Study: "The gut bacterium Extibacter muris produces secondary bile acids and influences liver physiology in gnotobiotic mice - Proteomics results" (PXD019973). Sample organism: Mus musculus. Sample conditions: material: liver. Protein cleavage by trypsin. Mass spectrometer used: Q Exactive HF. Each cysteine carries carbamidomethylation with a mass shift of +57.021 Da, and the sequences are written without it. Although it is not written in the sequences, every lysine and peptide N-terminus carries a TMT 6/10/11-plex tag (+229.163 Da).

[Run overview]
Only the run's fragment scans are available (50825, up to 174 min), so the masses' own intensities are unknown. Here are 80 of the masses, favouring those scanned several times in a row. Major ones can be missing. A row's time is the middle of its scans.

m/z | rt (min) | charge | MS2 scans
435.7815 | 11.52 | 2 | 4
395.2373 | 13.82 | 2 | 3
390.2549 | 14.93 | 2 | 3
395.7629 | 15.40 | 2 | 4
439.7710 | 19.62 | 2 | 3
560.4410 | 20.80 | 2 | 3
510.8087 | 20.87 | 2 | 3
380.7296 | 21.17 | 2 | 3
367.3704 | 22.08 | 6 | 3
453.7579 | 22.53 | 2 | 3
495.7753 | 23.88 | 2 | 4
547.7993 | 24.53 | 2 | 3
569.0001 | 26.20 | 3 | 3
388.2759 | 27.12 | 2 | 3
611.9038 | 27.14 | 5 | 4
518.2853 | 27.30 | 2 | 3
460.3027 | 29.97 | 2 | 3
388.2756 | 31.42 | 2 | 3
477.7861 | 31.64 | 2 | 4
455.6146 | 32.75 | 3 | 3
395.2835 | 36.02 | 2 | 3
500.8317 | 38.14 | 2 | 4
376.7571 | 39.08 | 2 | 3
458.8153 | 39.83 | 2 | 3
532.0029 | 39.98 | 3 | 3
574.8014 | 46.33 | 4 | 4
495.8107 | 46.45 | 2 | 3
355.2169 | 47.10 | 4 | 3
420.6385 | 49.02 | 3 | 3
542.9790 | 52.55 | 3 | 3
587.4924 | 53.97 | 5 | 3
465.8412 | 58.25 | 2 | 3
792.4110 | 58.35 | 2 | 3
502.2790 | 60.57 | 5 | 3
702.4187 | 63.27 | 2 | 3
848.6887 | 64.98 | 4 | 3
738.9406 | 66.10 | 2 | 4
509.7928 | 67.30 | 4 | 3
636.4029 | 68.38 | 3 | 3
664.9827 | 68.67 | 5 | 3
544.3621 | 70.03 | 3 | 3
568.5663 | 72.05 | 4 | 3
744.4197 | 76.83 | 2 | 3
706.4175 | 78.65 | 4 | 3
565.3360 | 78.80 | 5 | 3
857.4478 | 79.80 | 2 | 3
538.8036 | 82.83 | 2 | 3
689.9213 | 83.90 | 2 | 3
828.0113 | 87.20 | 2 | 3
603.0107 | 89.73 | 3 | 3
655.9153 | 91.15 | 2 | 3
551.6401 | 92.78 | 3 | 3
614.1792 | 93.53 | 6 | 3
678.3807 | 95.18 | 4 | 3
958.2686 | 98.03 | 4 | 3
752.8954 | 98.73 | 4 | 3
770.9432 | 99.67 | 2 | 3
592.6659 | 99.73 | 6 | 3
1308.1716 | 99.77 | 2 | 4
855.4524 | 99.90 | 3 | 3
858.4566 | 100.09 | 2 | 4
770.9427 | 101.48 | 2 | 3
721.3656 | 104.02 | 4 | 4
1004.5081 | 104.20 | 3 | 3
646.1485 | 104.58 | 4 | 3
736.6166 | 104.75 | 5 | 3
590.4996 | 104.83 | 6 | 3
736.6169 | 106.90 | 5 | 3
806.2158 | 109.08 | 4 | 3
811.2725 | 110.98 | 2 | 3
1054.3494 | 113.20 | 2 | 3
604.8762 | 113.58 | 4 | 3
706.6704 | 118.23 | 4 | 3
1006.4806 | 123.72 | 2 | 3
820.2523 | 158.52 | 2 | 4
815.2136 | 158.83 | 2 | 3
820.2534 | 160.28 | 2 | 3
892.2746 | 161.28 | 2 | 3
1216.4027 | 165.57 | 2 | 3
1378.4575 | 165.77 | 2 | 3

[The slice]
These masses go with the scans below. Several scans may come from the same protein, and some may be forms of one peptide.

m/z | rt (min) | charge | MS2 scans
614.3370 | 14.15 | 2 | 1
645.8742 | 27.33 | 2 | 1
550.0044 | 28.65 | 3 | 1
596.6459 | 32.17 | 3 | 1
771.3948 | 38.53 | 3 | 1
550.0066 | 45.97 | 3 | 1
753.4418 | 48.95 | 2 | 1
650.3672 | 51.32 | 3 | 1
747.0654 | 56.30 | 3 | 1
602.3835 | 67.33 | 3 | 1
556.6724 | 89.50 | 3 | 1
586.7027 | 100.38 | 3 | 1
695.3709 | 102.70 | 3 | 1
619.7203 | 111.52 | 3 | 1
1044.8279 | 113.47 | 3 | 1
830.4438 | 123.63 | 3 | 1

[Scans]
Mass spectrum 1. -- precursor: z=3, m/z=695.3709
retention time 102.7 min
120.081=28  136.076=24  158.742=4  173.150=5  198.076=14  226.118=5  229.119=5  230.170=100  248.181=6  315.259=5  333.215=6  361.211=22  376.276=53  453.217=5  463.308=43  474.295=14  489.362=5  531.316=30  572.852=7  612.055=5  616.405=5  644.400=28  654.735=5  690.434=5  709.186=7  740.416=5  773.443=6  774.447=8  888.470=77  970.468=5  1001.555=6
Sequences that fit:
1. MIGLEDLIDDNYSK [99%]
From: FGGY carbohydrate kinase domain-containing protein (Fggy, A2AJL3)
Interpreted peaks: 136.08 [imm(Y)], 229.12 [internal-DL], 230.17 [cleaved tag], 333.22 [a1], 361.21 [b1], 376.28 [y1], 463.31 [y2], 474.30 [b2], 531.32 [b3], 616.41 [a4], 644.40 [b4], 740.42 [y4], 773.44 [b5], 888.47 [b6], 970.47 [y6], 1001.56 [b7]

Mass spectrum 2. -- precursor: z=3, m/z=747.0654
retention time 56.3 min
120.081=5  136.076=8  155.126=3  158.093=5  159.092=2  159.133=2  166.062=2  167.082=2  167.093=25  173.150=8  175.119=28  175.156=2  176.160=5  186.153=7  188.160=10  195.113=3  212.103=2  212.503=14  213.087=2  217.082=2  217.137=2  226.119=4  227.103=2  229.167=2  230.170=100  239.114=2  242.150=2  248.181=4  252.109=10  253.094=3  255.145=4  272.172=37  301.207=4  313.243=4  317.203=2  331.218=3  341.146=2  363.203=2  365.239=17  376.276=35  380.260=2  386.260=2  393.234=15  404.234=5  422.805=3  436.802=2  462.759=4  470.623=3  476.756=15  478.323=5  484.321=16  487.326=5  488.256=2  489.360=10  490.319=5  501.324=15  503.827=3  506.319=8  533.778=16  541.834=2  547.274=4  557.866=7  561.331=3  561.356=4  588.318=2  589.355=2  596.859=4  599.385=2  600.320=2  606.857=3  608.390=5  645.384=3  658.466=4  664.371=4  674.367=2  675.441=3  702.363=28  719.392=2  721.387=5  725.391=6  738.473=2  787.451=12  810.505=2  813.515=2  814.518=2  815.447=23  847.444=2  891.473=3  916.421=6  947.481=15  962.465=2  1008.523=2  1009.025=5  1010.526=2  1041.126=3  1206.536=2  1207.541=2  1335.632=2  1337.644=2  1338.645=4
Sequences that fit:
1. SSPSNIHNILPECANK [99%]
From: Ras GTPase-activating-like protein IQGAP2 (Iqgap2, Q3UQ44)
Interpreted peaks: 230.17 [cleaved tag], 317.20 [b1], 376.28 [y1], 404.23 [b2], 476.76 [b7(2+)], 490.32 [y2], 533.78 [b8(2+)], 561.36 [y3], 588.32 [b4], 674.37 [a5], 702.36 [b5], 721.39 [y4], 787.45 [a6], 815.45 [b6], 947.48 [y6]

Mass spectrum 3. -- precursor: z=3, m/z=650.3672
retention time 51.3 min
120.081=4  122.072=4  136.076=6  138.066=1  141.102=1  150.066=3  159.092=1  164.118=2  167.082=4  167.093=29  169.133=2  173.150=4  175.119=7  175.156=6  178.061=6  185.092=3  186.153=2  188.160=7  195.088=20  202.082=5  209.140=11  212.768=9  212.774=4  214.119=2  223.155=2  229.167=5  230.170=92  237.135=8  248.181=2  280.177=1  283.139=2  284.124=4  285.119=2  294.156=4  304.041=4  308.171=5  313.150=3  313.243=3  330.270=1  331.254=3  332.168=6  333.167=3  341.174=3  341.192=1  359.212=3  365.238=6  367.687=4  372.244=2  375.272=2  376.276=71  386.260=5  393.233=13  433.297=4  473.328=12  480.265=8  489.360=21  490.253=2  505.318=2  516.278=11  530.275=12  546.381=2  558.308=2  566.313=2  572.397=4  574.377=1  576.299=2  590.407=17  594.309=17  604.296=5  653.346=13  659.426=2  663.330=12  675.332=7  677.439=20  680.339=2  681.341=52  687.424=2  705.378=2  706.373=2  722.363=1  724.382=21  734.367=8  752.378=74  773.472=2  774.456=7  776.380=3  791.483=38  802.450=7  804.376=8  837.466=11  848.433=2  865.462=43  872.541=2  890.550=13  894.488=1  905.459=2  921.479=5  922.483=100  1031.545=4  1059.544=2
Sequences that fit:
1. YSNSALGHVNSTIK [99%]
From: Reticulon-4 (Rtn4, Q99P72)
Interpreted peaks: 136.08 [imm(Y)], 167.09 [internal-GH-CO], 195.09 [internal-GH], 202.08 [internal-SN], 209.14 [internal-HV-CO], 214.12 [internal-VN], 230.17 [cleaved tag], 237.14 [internal-HV], 294.16 [internal-GHV], 308.17 [internal-LGH], 365.24 [a1], 376.28 [y1], 393.23 [b1], 480.27 [b2], 489.36 [y2], 530.28 [b8(2+)], 566.31 [a3], 572.40 [y3-H2O], 576.30 [b3-H2O], 590.41 [y3], 594.31 [b3], 653.35 [a4], 659.43 [y4-H2O], 663.33 [b4-H2O], 677.44 [y4], 681.34 [b4], 722.36 [b12-NH3(2+)], 724.38 [a5], 734.37 [b5-H2O], 752.38 [b5], 773.47 [y5-H2O], 774.46 [y5-NH3], 791.48 [y5], 837.47 [a6], 848.43 [b6-NH3], 865.46 [b6], 872.54 [y6-H2O], 890.55 [y6], 894.49 [a7], 905.46 [b7-NH3], 922.48 [b7], 1031.55 [a8], 1059.54 [b8]

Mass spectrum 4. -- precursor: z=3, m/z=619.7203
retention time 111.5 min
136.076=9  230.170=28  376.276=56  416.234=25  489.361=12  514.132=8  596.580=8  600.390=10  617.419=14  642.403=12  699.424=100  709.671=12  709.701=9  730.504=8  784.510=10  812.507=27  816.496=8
Sequences that fit:
1. ADLLGIVSELQLK [99%]
From: Optineurin (Optn, Q8K3K8)
Interpreted peaks: 230.17 [cleaved tag], 376.28 [y1], 416.23 [b2], 489.36 [y2], 600.39 [y3-NH3], 617.42 [y3], 642.40 [b4], 699.42 [b5], 730.50 [y4], 784.51 [a6], 812.51 [b6]

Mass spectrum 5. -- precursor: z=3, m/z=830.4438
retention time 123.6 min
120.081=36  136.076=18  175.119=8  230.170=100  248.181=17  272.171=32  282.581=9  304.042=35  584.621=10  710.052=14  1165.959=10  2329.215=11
Sequences that fit: no peptide assigned

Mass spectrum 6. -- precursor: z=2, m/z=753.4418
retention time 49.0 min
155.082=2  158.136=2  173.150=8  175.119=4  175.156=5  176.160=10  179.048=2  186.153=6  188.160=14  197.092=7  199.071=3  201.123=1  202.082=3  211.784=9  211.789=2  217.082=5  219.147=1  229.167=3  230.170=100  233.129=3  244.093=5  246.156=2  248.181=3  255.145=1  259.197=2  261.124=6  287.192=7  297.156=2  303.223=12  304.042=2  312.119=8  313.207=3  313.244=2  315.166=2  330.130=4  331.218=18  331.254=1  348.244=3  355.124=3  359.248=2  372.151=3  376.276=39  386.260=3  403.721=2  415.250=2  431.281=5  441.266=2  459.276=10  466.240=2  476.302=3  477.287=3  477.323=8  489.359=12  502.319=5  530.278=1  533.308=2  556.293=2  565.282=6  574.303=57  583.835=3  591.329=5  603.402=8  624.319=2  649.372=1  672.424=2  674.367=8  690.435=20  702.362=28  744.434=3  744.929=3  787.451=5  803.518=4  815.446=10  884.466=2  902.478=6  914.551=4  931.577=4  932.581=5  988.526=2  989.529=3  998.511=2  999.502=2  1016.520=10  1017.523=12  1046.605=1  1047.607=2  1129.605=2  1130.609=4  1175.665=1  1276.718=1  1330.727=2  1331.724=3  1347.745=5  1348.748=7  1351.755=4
Sequences that fit:
1. TQDQISNIK at M+1 [90%]
From: LIM and SH3 domain protein 1 (Lasp1, Q61792)
Interpreted peaks: 201.12 [internal-IS], 202.08 [internal-SN], 230.17 [cleaved tag], 244.09 [internal-QD], 297.16 [internal-ISN-H2O], 303.22 [a1], 315.17 [internal-ISN], 331.22 [b1], 359.25 [y1-NH3], 372.15 [internal-QDQ], 376.28 [y1], 431.28 [a2], 441.27 [b2-H2O], 459.28 [b2], 489.36 [y2], 556.29 [b3-H2O], 574.30 [b3], 603.40 [y3], 672.42 [y4-H2O], 674.37 [a4], 690.44 [y4], 702.36 [b4], 744.43 [precursor-NH3(2+)], 744.93 [precursor-NH3(2+) 13C], 787.45 [a5], 803.52 [y5], 815.45 [b5], 884.47 [b6-H2O], 902.48 [b6], 914.55 [y6-NH3], 931.58 [y6], 932.58 [y6 13C], 988.53 [a7], 989.53 [a7 13C], 998.51 [b7-H2O], 999.50 [b7-NH3], 1016.52 [b7], 1017.52 [b7 13C], 1046.61 [y7], 1047.61 [y7 13C], 1129.61 [b8], 1130.61 [b8 13C]

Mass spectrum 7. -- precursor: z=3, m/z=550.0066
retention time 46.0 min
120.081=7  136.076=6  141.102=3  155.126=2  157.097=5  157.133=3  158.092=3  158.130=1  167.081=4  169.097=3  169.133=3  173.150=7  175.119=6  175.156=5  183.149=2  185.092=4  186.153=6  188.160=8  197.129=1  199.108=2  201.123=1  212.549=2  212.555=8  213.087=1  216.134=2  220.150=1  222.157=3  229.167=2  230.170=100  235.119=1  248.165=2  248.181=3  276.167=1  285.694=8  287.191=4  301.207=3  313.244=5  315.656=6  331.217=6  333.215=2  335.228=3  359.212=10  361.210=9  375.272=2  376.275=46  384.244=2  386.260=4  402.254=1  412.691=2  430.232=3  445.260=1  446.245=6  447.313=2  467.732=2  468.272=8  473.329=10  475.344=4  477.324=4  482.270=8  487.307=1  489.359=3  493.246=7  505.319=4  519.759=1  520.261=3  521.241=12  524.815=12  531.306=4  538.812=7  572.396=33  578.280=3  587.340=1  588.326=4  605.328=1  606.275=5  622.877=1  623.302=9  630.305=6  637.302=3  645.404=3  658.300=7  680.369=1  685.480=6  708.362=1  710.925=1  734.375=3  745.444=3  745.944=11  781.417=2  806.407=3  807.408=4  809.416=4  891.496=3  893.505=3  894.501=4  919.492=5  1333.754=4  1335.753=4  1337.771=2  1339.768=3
Sequences that fit:
1. ESCKLPVK [99%]
From: Beta-2-glycoprotein 1 (Apoh, Q01339)
Interpreted peaks: 230.17 [cleaved tag], 331.22 [a1], 359.21 [b1], 376.28 [y1], 446.25 [b2], 475.34 [y2], 482.27 [b4(2+)], 538.81 [b5(2+)], 572.40 [y3], 578.28 [a3], 587.34 [b6(2+)], 605.33 [internal-SCK], 606.28 [b3], 645.40 [y7(2+)], 685.48 [y4]

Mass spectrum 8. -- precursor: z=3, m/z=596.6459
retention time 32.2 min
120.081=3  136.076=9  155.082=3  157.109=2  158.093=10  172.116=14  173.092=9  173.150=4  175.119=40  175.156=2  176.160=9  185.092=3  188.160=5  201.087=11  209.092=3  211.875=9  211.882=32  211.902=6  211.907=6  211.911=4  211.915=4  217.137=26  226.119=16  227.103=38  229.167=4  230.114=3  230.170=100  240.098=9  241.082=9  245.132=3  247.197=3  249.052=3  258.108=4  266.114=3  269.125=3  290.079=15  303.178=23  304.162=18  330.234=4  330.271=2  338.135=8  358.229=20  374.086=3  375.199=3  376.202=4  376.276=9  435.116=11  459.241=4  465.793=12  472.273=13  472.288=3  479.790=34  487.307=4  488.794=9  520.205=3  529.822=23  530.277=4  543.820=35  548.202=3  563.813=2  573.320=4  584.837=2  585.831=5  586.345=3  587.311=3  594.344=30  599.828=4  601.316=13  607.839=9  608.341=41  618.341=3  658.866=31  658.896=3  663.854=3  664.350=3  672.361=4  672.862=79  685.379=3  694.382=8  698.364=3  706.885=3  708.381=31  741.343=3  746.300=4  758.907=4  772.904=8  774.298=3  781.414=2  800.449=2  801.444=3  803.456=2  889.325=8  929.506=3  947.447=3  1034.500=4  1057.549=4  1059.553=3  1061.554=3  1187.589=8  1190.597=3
Sequences that fit:
1. QNEKQEEAEQP [99%]
From: Protein preY, mitochondrial (Pyurf, Q9D1C3)
Interpreted peaks: 226.12 [y2-H2O], 227.10 [y2-NH3], 230.17 [cleaved tag], 330.23 [a1], 358.23 [b1], 472.27 [b2], 479.79 [b4(2+)], 543.82 [b5(2+)], 573.32 [a3], 599.83 [b6-NH3(2+)], 601.32 [b3], 608.34 [b6(2+)], 663.85 [b7-H2O(2+)], 664.35 [b7-NH3(2+)], 672.86 [b7(2+)], 708.38 [b8(2+)], 772.90 [b9(2+)]

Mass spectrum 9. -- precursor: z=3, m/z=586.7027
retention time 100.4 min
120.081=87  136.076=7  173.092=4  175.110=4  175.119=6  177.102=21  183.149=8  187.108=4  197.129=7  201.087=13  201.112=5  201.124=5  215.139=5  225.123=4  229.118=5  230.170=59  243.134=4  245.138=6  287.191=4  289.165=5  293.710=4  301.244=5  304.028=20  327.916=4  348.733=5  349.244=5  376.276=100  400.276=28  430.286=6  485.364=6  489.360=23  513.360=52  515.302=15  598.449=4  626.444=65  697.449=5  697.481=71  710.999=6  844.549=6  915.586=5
Sequences that fit:
1. GLLLAFAEQPIK [99%]
From: FGGY carbohydrate kinase domain-containing protein (Fggy, A2AJL3)
Interpreted peaks: 120.08 [imm(F)], 173.09 [internal-AE-CO], 201.09 [internal-AE], 230.17 [cleaved tag], 287.19 [b1], 293.71 [y3(2+)], 376.28 [y1], 400.28 [b2], 485.36 [a3], 489.36 [y2], 513.36 [b3], 598.45 [a4], 626.44 [b4], 697.45 [y4-NH3], 697.48 [b5], 844.55 [b6], 915.59 [b7]

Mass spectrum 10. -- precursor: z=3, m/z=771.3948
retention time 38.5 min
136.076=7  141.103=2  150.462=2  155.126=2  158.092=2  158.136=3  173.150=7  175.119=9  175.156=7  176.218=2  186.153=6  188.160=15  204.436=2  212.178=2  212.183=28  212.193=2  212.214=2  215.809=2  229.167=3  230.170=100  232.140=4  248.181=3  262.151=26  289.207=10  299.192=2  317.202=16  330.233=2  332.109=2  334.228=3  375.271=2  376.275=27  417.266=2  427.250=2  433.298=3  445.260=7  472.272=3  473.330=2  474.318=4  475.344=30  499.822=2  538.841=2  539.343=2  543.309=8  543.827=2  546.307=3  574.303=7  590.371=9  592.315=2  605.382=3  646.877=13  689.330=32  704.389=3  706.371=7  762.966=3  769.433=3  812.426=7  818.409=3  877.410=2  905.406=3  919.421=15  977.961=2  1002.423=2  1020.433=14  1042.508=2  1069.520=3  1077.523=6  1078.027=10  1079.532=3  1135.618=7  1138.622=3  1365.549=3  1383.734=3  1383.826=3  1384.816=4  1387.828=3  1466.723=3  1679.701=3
Sequences that fit:
1. SQEDSEDSEEKDVK [99%]
From: Nuclear ubiquitous casein and cyclin-dependent kinase substrate 1 (Nucks1, Q80XU3)
Interpreted peaks: 230.17 [cleaved tag], 289.21 [a1], 317.20 [b1], 332.11 [internal-EDS], 376.28 [y1], 417.27 [a2], 427.25 [b2-H2O], 445.26 [b2], 474.32 [y4(2+)], 475.34 [y2], 538.84 [y5(2+)], 539.34 [y5(2+) 13C], 546.31 [a3], 574.30 [b3], 590.37 [y3], 646.88 [y7(2+)], 689.33 [b4], 704.39 [y8(2+)], 812.43 [y10(2+)], 877.41 [a6], 905.41 [b6], 919.42 [b12(2+)], 1002.42 [b7-H2O], 1020.43 [b7], 1365.55 [b10]

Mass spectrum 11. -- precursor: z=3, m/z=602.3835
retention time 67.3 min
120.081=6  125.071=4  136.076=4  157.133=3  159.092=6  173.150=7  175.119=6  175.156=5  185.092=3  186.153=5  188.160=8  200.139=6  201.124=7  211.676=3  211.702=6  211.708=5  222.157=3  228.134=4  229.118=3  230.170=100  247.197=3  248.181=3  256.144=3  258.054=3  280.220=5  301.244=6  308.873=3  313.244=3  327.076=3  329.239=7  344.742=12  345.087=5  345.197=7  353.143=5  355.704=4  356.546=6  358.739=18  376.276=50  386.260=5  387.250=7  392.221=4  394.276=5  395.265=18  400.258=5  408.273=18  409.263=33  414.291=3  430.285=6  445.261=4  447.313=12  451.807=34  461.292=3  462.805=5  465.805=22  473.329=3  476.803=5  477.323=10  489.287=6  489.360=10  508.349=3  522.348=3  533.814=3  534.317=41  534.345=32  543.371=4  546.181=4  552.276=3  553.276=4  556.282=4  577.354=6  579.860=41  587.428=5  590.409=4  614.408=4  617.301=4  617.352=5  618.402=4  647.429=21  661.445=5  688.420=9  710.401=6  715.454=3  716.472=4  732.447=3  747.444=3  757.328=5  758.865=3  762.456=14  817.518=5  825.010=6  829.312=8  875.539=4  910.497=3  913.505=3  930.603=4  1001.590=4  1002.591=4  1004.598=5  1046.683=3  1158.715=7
Sequences that fit:
1. M(ox)ILLVVLMLSAK [35%]
2. MILLVVLM(ox)LSAK [5%]
From: Interferon gamma receptor 1 (Ifngr1, P15261), if the peptide is right
Interpreted peaks (first sequence): 230.17 [cleaved tag], 376.28 [y1], 430.29 [y2-NH3], 447.31 [y2], 534.35 [y3], 647.43 [y4], 1158.72 [b8]
Further peaks fit a co-eluting peptide: VTLATLK (2+), giving 489.36 [y2], 543.37 [b3], 590.41 [y3], 614.41 [b4], 661.45 [y4], 715.45 [b5]

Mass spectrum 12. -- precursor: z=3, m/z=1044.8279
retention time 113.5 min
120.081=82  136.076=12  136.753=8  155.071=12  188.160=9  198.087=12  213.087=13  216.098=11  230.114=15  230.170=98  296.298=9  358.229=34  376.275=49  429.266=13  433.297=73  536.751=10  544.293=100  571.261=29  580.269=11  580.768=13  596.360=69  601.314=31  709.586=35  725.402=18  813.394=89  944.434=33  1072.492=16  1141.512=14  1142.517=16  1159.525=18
Sequences that fit:
1. QADGPDMQSLFTQYFQSM(ox)TDYGK [99%]
From: Apolipoprotein A-II (Apoa2, P09813)
Interpreted peaks: 120.08 [imm(F)], 136.08 [imm(Y)], 198.09 [internal-QS-H2O], 213.09 [internal-PD], 216.10 [internal-QS], 230.11 [internal-TQ], 230.17 [cleaved tag], 358.23 [b1], 376.28 [y1], 429.27 [b2], 433.30 [y2], 544.29 [b3], 596.36 [y3], 601.31 [b4], 813.39 [b6], 944.43 [b7], 1072.49 [b8], 1141.51 [b9-H2O], 1142.52 [b9-H2O 13C], 1159.53 [b9]

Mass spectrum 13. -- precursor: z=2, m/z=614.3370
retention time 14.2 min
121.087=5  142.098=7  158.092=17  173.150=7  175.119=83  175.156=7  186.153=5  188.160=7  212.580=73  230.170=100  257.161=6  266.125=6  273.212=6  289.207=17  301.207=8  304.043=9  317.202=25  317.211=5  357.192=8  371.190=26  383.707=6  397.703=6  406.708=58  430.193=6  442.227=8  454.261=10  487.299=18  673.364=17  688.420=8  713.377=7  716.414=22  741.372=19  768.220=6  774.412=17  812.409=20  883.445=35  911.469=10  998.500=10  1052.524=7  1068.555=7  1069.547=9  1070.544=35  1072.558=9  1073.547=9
Sequences that fit:
1. SHTGEAAAVR [99%]
From: Bcl-2-like protein 13 (Bcl2l13, P59017)
Interpreted peaks: 158.09 [y1-NH3], 175.12 [y1], 230.17 [cleaved tag], 257.16 [y2-NH3], 289.21 [a1], 317.20 [b1], 371.19 [b5(2+)], 397.70 [b6-H2O(2+)], 406.71 [b6(2+)], 442.23 [b7(2+)], 454.26 [b2], 487.30 [y5], 673.36 [y7], 713.38 [a5], 741.37 [b5], 774.41 [y8], 812.41 [b6], 883.45 [b7], 911.47 [y9]

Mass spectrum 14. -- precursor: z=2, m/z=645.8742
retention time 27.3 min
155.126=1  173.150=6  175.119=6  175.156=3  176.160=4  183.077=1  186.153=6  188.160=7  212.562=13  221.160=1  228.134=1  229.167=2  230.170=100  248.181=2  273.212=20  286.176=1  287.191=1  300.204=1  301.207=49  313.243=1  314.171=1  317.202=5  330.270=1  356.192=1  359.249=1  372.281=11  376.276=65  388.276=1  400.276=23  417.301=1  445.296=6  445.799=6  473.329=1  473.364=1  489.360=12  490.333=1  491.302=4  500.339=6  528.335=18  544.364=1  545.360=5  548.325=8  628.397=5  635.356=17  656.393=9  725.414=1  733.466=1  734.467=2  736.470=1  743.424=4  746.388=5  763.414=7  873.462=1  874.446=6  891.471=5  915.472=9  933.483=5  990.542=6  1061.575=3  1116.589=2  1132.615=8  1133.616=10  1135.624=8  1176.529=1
Sequences that fit:
1. AVQQSGDK [99%]
From: UPF0729 protein C18orf32 homolog (Q91WE4)
Interpreted peaks: 228.13 [internal-VQ], 230.17 [cleaved tag], 273.21 [a1], 301.21 [b1], 356.19 [internal-VQQ], 359.25 [y1-NH3], 372.28 [a2], 376.28 [y1], 400.28 [b2], 491.30 [y2], 500.34 [a3], 528.34 [b3], 548.33 [y3], 628.40 [a4], 635.36 [y4], 656.39 [b4], 725.41 [b5-H2O], 743.42 [b5], 746.39 [y5-NH3], 763.41 [y5], 873.46 [y6-H2O], 874.45 [y6-NH3], 891.47 [y6], 915.47 [b7], 990.54 [y7]

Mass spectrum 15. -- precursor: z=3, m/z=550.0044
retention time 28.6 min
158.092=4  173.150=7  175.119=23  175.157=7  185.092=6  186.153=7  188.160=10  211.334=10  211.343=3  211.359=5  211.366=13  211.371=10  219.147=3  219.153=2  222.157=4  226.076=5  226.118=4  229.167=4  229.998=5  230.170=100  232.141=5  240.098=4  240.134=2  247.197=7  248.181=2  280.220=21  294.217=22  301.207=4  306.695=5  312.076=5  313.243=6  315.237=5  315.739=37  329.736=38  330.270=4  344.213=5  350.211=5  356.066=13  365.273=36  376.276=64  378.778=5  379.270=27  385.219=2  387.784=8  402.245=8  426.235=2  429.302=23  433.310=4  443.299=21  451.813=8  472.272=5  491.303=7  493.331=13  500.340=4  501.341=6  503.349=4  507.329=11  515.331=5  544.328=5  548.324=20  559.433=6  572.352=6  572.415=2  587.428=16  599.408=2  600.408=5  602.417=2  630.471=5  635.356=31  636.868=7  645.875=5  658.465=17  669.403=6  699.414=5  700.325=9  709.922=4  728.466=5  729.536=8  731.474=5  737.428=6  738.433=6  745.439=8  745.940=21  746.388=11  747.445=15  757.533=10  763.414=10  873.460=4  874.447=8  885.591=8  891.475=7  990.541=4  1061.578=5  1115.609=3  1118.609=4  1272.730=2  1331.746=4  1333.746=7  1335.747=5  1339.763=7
Compared with scan 14, this peptide measures about 357.26 Da heavier. Recurring here: scan 14's y1, y2, y3, y4, y5, y6 and y7. Moved by the same mass: scan 14's b1 to 658.47 (b2 here), b2 to 757.53 (b3 here), b3 to 885.59 (b4 here), b7 to 1272.73 (b8 here).
Sequences that fit:
1. KAVQQSGDK [99%]
From: UPF0729 protein C18orf32 homolog (Q91WE4)
Interpreted peaks: 230.17 [cleaved tag], 294.22 [b1(2+)], 329.74 [b2(2+)], 376.28 [y1], 379.27 [b3(2+)], 443.30 [b4(2+)], 491.30 [y2], 507.33 [b5(2+)], 544.33 [precursor-NH3(3+)], 548.32 [y3], 559.43 [a1], 587.43 [b1], 630.47 [a2], 635.36 [y4], 636.87 [b8(2+)], 658.47 [b2], 729.54 [a3], 746.39 [y5-NH3], 757.53 [b3], 763.41 [y5], 873.46 [y6-H2O], 874.45 [y6-NH3], 885.59 [b4], 891.48 [y6], 990.54 [y7], 1061.58 [y8], 1272.73 [b8]

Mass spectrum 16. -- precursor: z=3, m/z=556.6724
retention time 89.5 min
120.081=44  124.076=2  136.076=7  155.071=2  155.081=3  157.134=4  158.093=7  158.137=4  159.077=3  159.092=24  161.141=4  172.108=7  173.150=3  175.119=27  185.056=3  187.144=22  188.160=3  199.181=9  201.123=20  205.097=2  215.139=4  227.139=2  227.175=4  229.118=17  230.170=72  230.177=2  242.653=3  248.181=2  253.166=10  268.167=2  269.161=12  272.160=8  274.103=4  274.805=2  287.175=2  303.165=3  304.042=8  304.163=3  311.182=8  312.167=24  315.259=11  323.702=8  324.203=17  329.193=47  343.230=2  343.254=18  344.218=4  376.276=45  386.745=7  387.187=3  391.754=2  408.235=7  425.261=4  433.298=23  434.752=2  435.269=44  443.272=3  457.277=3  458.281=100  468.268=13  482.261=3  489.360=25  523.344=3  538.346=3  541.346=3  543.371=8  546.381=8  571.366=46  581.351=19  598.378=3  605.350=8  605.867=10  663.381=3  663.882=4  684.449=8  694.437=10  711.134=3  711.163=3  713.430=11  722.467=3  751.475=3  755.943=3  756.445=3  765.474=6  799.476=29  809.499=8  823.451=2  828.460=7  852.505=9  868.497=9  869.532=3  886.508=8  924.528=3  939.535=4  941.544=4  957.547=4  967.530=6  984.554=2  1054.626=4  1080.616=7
Sequences that fit:
1. IDILDSALLRPGR [99%]
From: 26S proteasome regulatory subunit 8 (Psmc5, P62196)
Interpreted peaks: 155.08 [internal-PG], 158.09 [y1-NH3], 159.08 [internal-SA], 175.12 [y1], 199.18 [internal-IL-CO], 201.12 [internal-DI-CO], 227.18 [internal-IL], 229.12 [internal-DI], 230.17 [cleaved tag], 272.16 [internal-SAL], 274.10 [internal-DSA], 311.18 [y3-H2O], 312.17 [y3-NH3], 315.26 [a1], 329.19 [y3], 343.25 [b1], 387.19 [internal-LDSA], 391.75 [y7(2+)], 435.27 [y8(2+)], 458.28 [b2], 468.27 [y4-NH3], 543.37 [a3], 571.37 [b3], 581.35 [y5-NH3], 598.38 [y5], 605.87 [y11(2+)], 663.38 [y12(2+)], 663.88 [y12(2+) 13C], 684.45 [b4], 694.44 [y6-NH3], 765.47 [y7-NH3], 799.48 [b5], 852.51 [y8-NH3], 868.50 [b6-H2O], 869.53 [y8], 886.51 [b6], 939.54 [b7-H2O], 957.55 [b7], 967.53 [y9-NH3], 984.55 [y9], 1080.62 [y10-NH3]

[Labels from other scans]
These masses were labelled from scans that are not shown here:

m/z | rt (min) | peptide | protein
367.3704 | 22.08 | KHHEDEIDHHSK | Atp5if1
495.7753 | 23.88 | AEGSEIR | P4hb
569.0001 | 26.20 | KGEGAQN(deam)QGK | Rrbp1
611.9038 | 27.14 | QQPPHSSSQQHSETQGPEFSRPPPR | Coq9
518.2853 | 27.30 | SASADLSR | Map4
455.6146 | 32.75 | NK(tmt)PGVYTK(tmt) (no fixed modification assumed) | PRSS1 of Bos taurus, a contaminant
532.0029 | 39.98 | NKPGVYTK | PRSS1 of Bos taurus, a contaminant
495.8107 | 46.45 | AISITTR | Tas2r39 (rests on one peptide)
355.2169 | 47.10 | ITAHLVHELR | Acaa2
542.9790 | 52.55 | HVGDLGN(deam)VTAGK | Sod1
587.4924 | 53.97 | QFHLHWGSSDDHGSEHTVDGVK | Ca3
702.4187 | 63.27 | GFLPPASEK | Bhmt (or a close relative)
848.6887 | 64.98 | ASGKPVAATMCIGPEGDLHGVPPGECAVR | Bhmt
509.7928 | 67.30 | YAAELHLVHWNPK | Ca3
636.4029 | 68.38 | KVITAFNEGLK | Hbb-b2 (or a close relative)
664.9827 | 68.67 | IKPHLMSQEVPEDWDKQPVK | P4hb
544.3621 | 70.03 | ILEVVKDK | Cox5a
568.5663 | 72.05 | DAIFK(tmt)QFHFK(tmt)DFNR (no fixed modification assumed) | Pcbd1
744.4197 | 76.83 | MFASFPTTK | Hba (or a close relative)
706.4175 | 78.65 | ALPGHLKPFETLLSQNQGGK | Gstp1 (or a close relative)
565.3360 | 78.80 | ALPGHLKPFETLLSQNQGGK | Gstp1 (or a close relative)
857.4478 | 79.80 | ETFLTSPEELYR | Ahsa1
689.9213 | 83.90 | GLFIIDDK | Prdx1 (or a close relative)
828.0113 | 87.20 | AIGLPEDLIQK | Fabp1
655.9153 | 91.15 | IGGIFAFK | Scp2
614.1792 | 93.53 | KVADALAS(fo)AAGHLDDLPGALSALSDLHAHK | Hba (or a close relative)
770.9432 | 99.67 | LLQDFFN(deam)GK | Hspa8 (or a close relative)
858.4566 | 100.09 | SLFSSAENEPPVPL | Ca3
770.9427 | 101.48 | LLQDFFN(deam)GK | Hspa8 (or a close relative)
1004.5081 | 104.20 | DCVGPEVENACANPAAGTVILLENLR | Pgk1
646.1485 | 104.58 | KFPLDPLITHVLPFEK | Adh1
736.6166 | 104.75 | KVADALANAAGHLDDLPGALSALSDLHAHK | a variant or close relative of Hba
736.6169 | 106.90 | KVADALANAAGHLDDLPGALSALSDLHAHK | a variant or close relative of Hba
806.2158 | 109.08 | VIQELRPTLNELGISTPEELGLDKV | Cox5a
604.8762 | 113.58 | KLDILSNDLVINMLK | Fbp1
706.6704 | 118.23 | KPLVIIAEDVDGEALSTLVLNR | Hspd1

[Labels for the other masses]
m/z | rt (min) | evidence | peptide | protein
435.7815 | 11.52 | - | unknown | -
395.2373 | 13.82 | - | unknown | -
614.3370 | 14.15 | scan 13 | SHTGEAAAVR | Bcl2l13
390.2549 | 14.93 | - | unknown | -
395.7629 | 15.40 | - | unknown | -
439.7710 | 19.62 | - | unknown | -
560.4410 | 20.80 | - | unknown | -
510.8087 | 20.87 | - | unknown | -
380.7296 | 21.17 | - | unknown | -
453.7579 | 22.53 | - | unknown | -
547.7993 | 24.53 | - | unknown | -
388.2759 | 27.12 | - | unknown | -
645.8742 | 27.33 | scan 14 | AVQQSGDK | UPF0729 protein C18orf32 homolog (Q91WE4)
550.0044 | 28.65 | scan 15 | KAVQQSGDK | UPF0729 protein C18orf32 homolog (Q91WE4)
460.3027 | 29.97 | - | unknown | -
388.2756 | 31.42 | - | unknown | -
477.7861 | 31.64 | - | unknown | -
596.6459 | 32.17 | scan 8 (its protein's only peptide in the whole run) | QNEKQEEAEQP | Pyurf (rests on one peptide)
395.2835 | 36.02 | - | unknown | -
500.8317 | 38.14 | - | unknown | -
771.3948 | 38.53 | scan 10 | SQEDSEDSEEKDVK | Nucks1
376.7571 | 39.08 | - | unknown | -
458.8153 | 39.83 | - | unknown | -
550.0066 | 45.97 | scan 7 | ESCKLPVK | Apoh
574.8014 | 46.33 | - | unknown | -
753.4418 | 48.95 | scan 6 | TQDQISNIK at M+1 | Lasp1
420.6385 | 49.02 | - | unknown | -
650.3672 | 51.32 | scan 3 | YSNSALGHVNSTIK | Rtn4
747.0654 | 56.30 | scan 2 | SSPSNIHNILPECANK | Iqgap2
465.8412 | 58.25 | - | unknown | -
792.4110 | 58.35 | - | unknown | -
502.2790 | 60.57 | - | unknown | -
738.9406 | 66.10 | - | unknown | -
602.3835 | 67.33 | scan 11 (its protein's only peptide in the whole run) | M(ox)ILLVVLMLSAK (only a guess) | Ifngr1, if the peptide is right (rests on one peptide)
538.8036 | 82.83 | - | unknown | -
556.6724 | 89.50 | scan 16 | IDILDSALLRPGR | Psmc5
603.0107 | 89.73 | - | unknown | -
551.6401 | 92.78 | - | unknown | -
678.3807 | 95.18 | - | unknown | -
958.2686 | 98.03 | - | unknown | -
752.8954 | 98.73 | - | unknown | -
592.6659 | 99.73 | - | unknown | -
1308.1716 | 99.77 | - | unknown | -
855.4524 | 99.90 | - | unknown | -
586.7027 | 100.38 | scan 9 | GLLLAFAEQPIK | Fggy
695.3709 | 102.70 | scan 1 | MIGLEDLIDDNYSK | Fggy
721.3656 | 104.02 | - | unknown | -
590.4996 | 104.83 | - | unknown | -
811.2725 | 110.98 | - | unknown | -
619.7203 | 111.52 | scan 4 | ADLLGIVSELQLK | Optn
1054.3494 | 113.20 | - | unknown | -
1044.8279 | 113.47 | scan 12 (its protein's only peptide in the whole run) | QADGPDMQSLFTQYFQSM(ox)TDYGK | Apoa2 (rests on one peptide)
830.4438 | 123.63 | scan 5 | unknown | -
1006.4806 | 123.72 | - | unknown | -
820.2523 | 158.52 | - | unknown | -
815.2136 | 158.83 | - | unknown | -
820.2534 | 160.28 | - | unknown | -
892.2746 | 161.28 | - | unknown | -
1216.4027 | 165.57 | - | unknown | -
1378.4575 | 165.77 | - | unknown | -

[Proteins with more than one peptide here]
- Scans 1 and 9: 2 peptides of FGGY carbohydrate kinase domain-containing protein (Fggy, A2AJL3). These scans cover residues 32-43 and 210-223 of its 552 residues.
- Scans 14 and 15: 2 peptides of UPF0729 protein C18orf32 homolog (Q91WE4). These scans cover residues 35-43 of its 72 residues.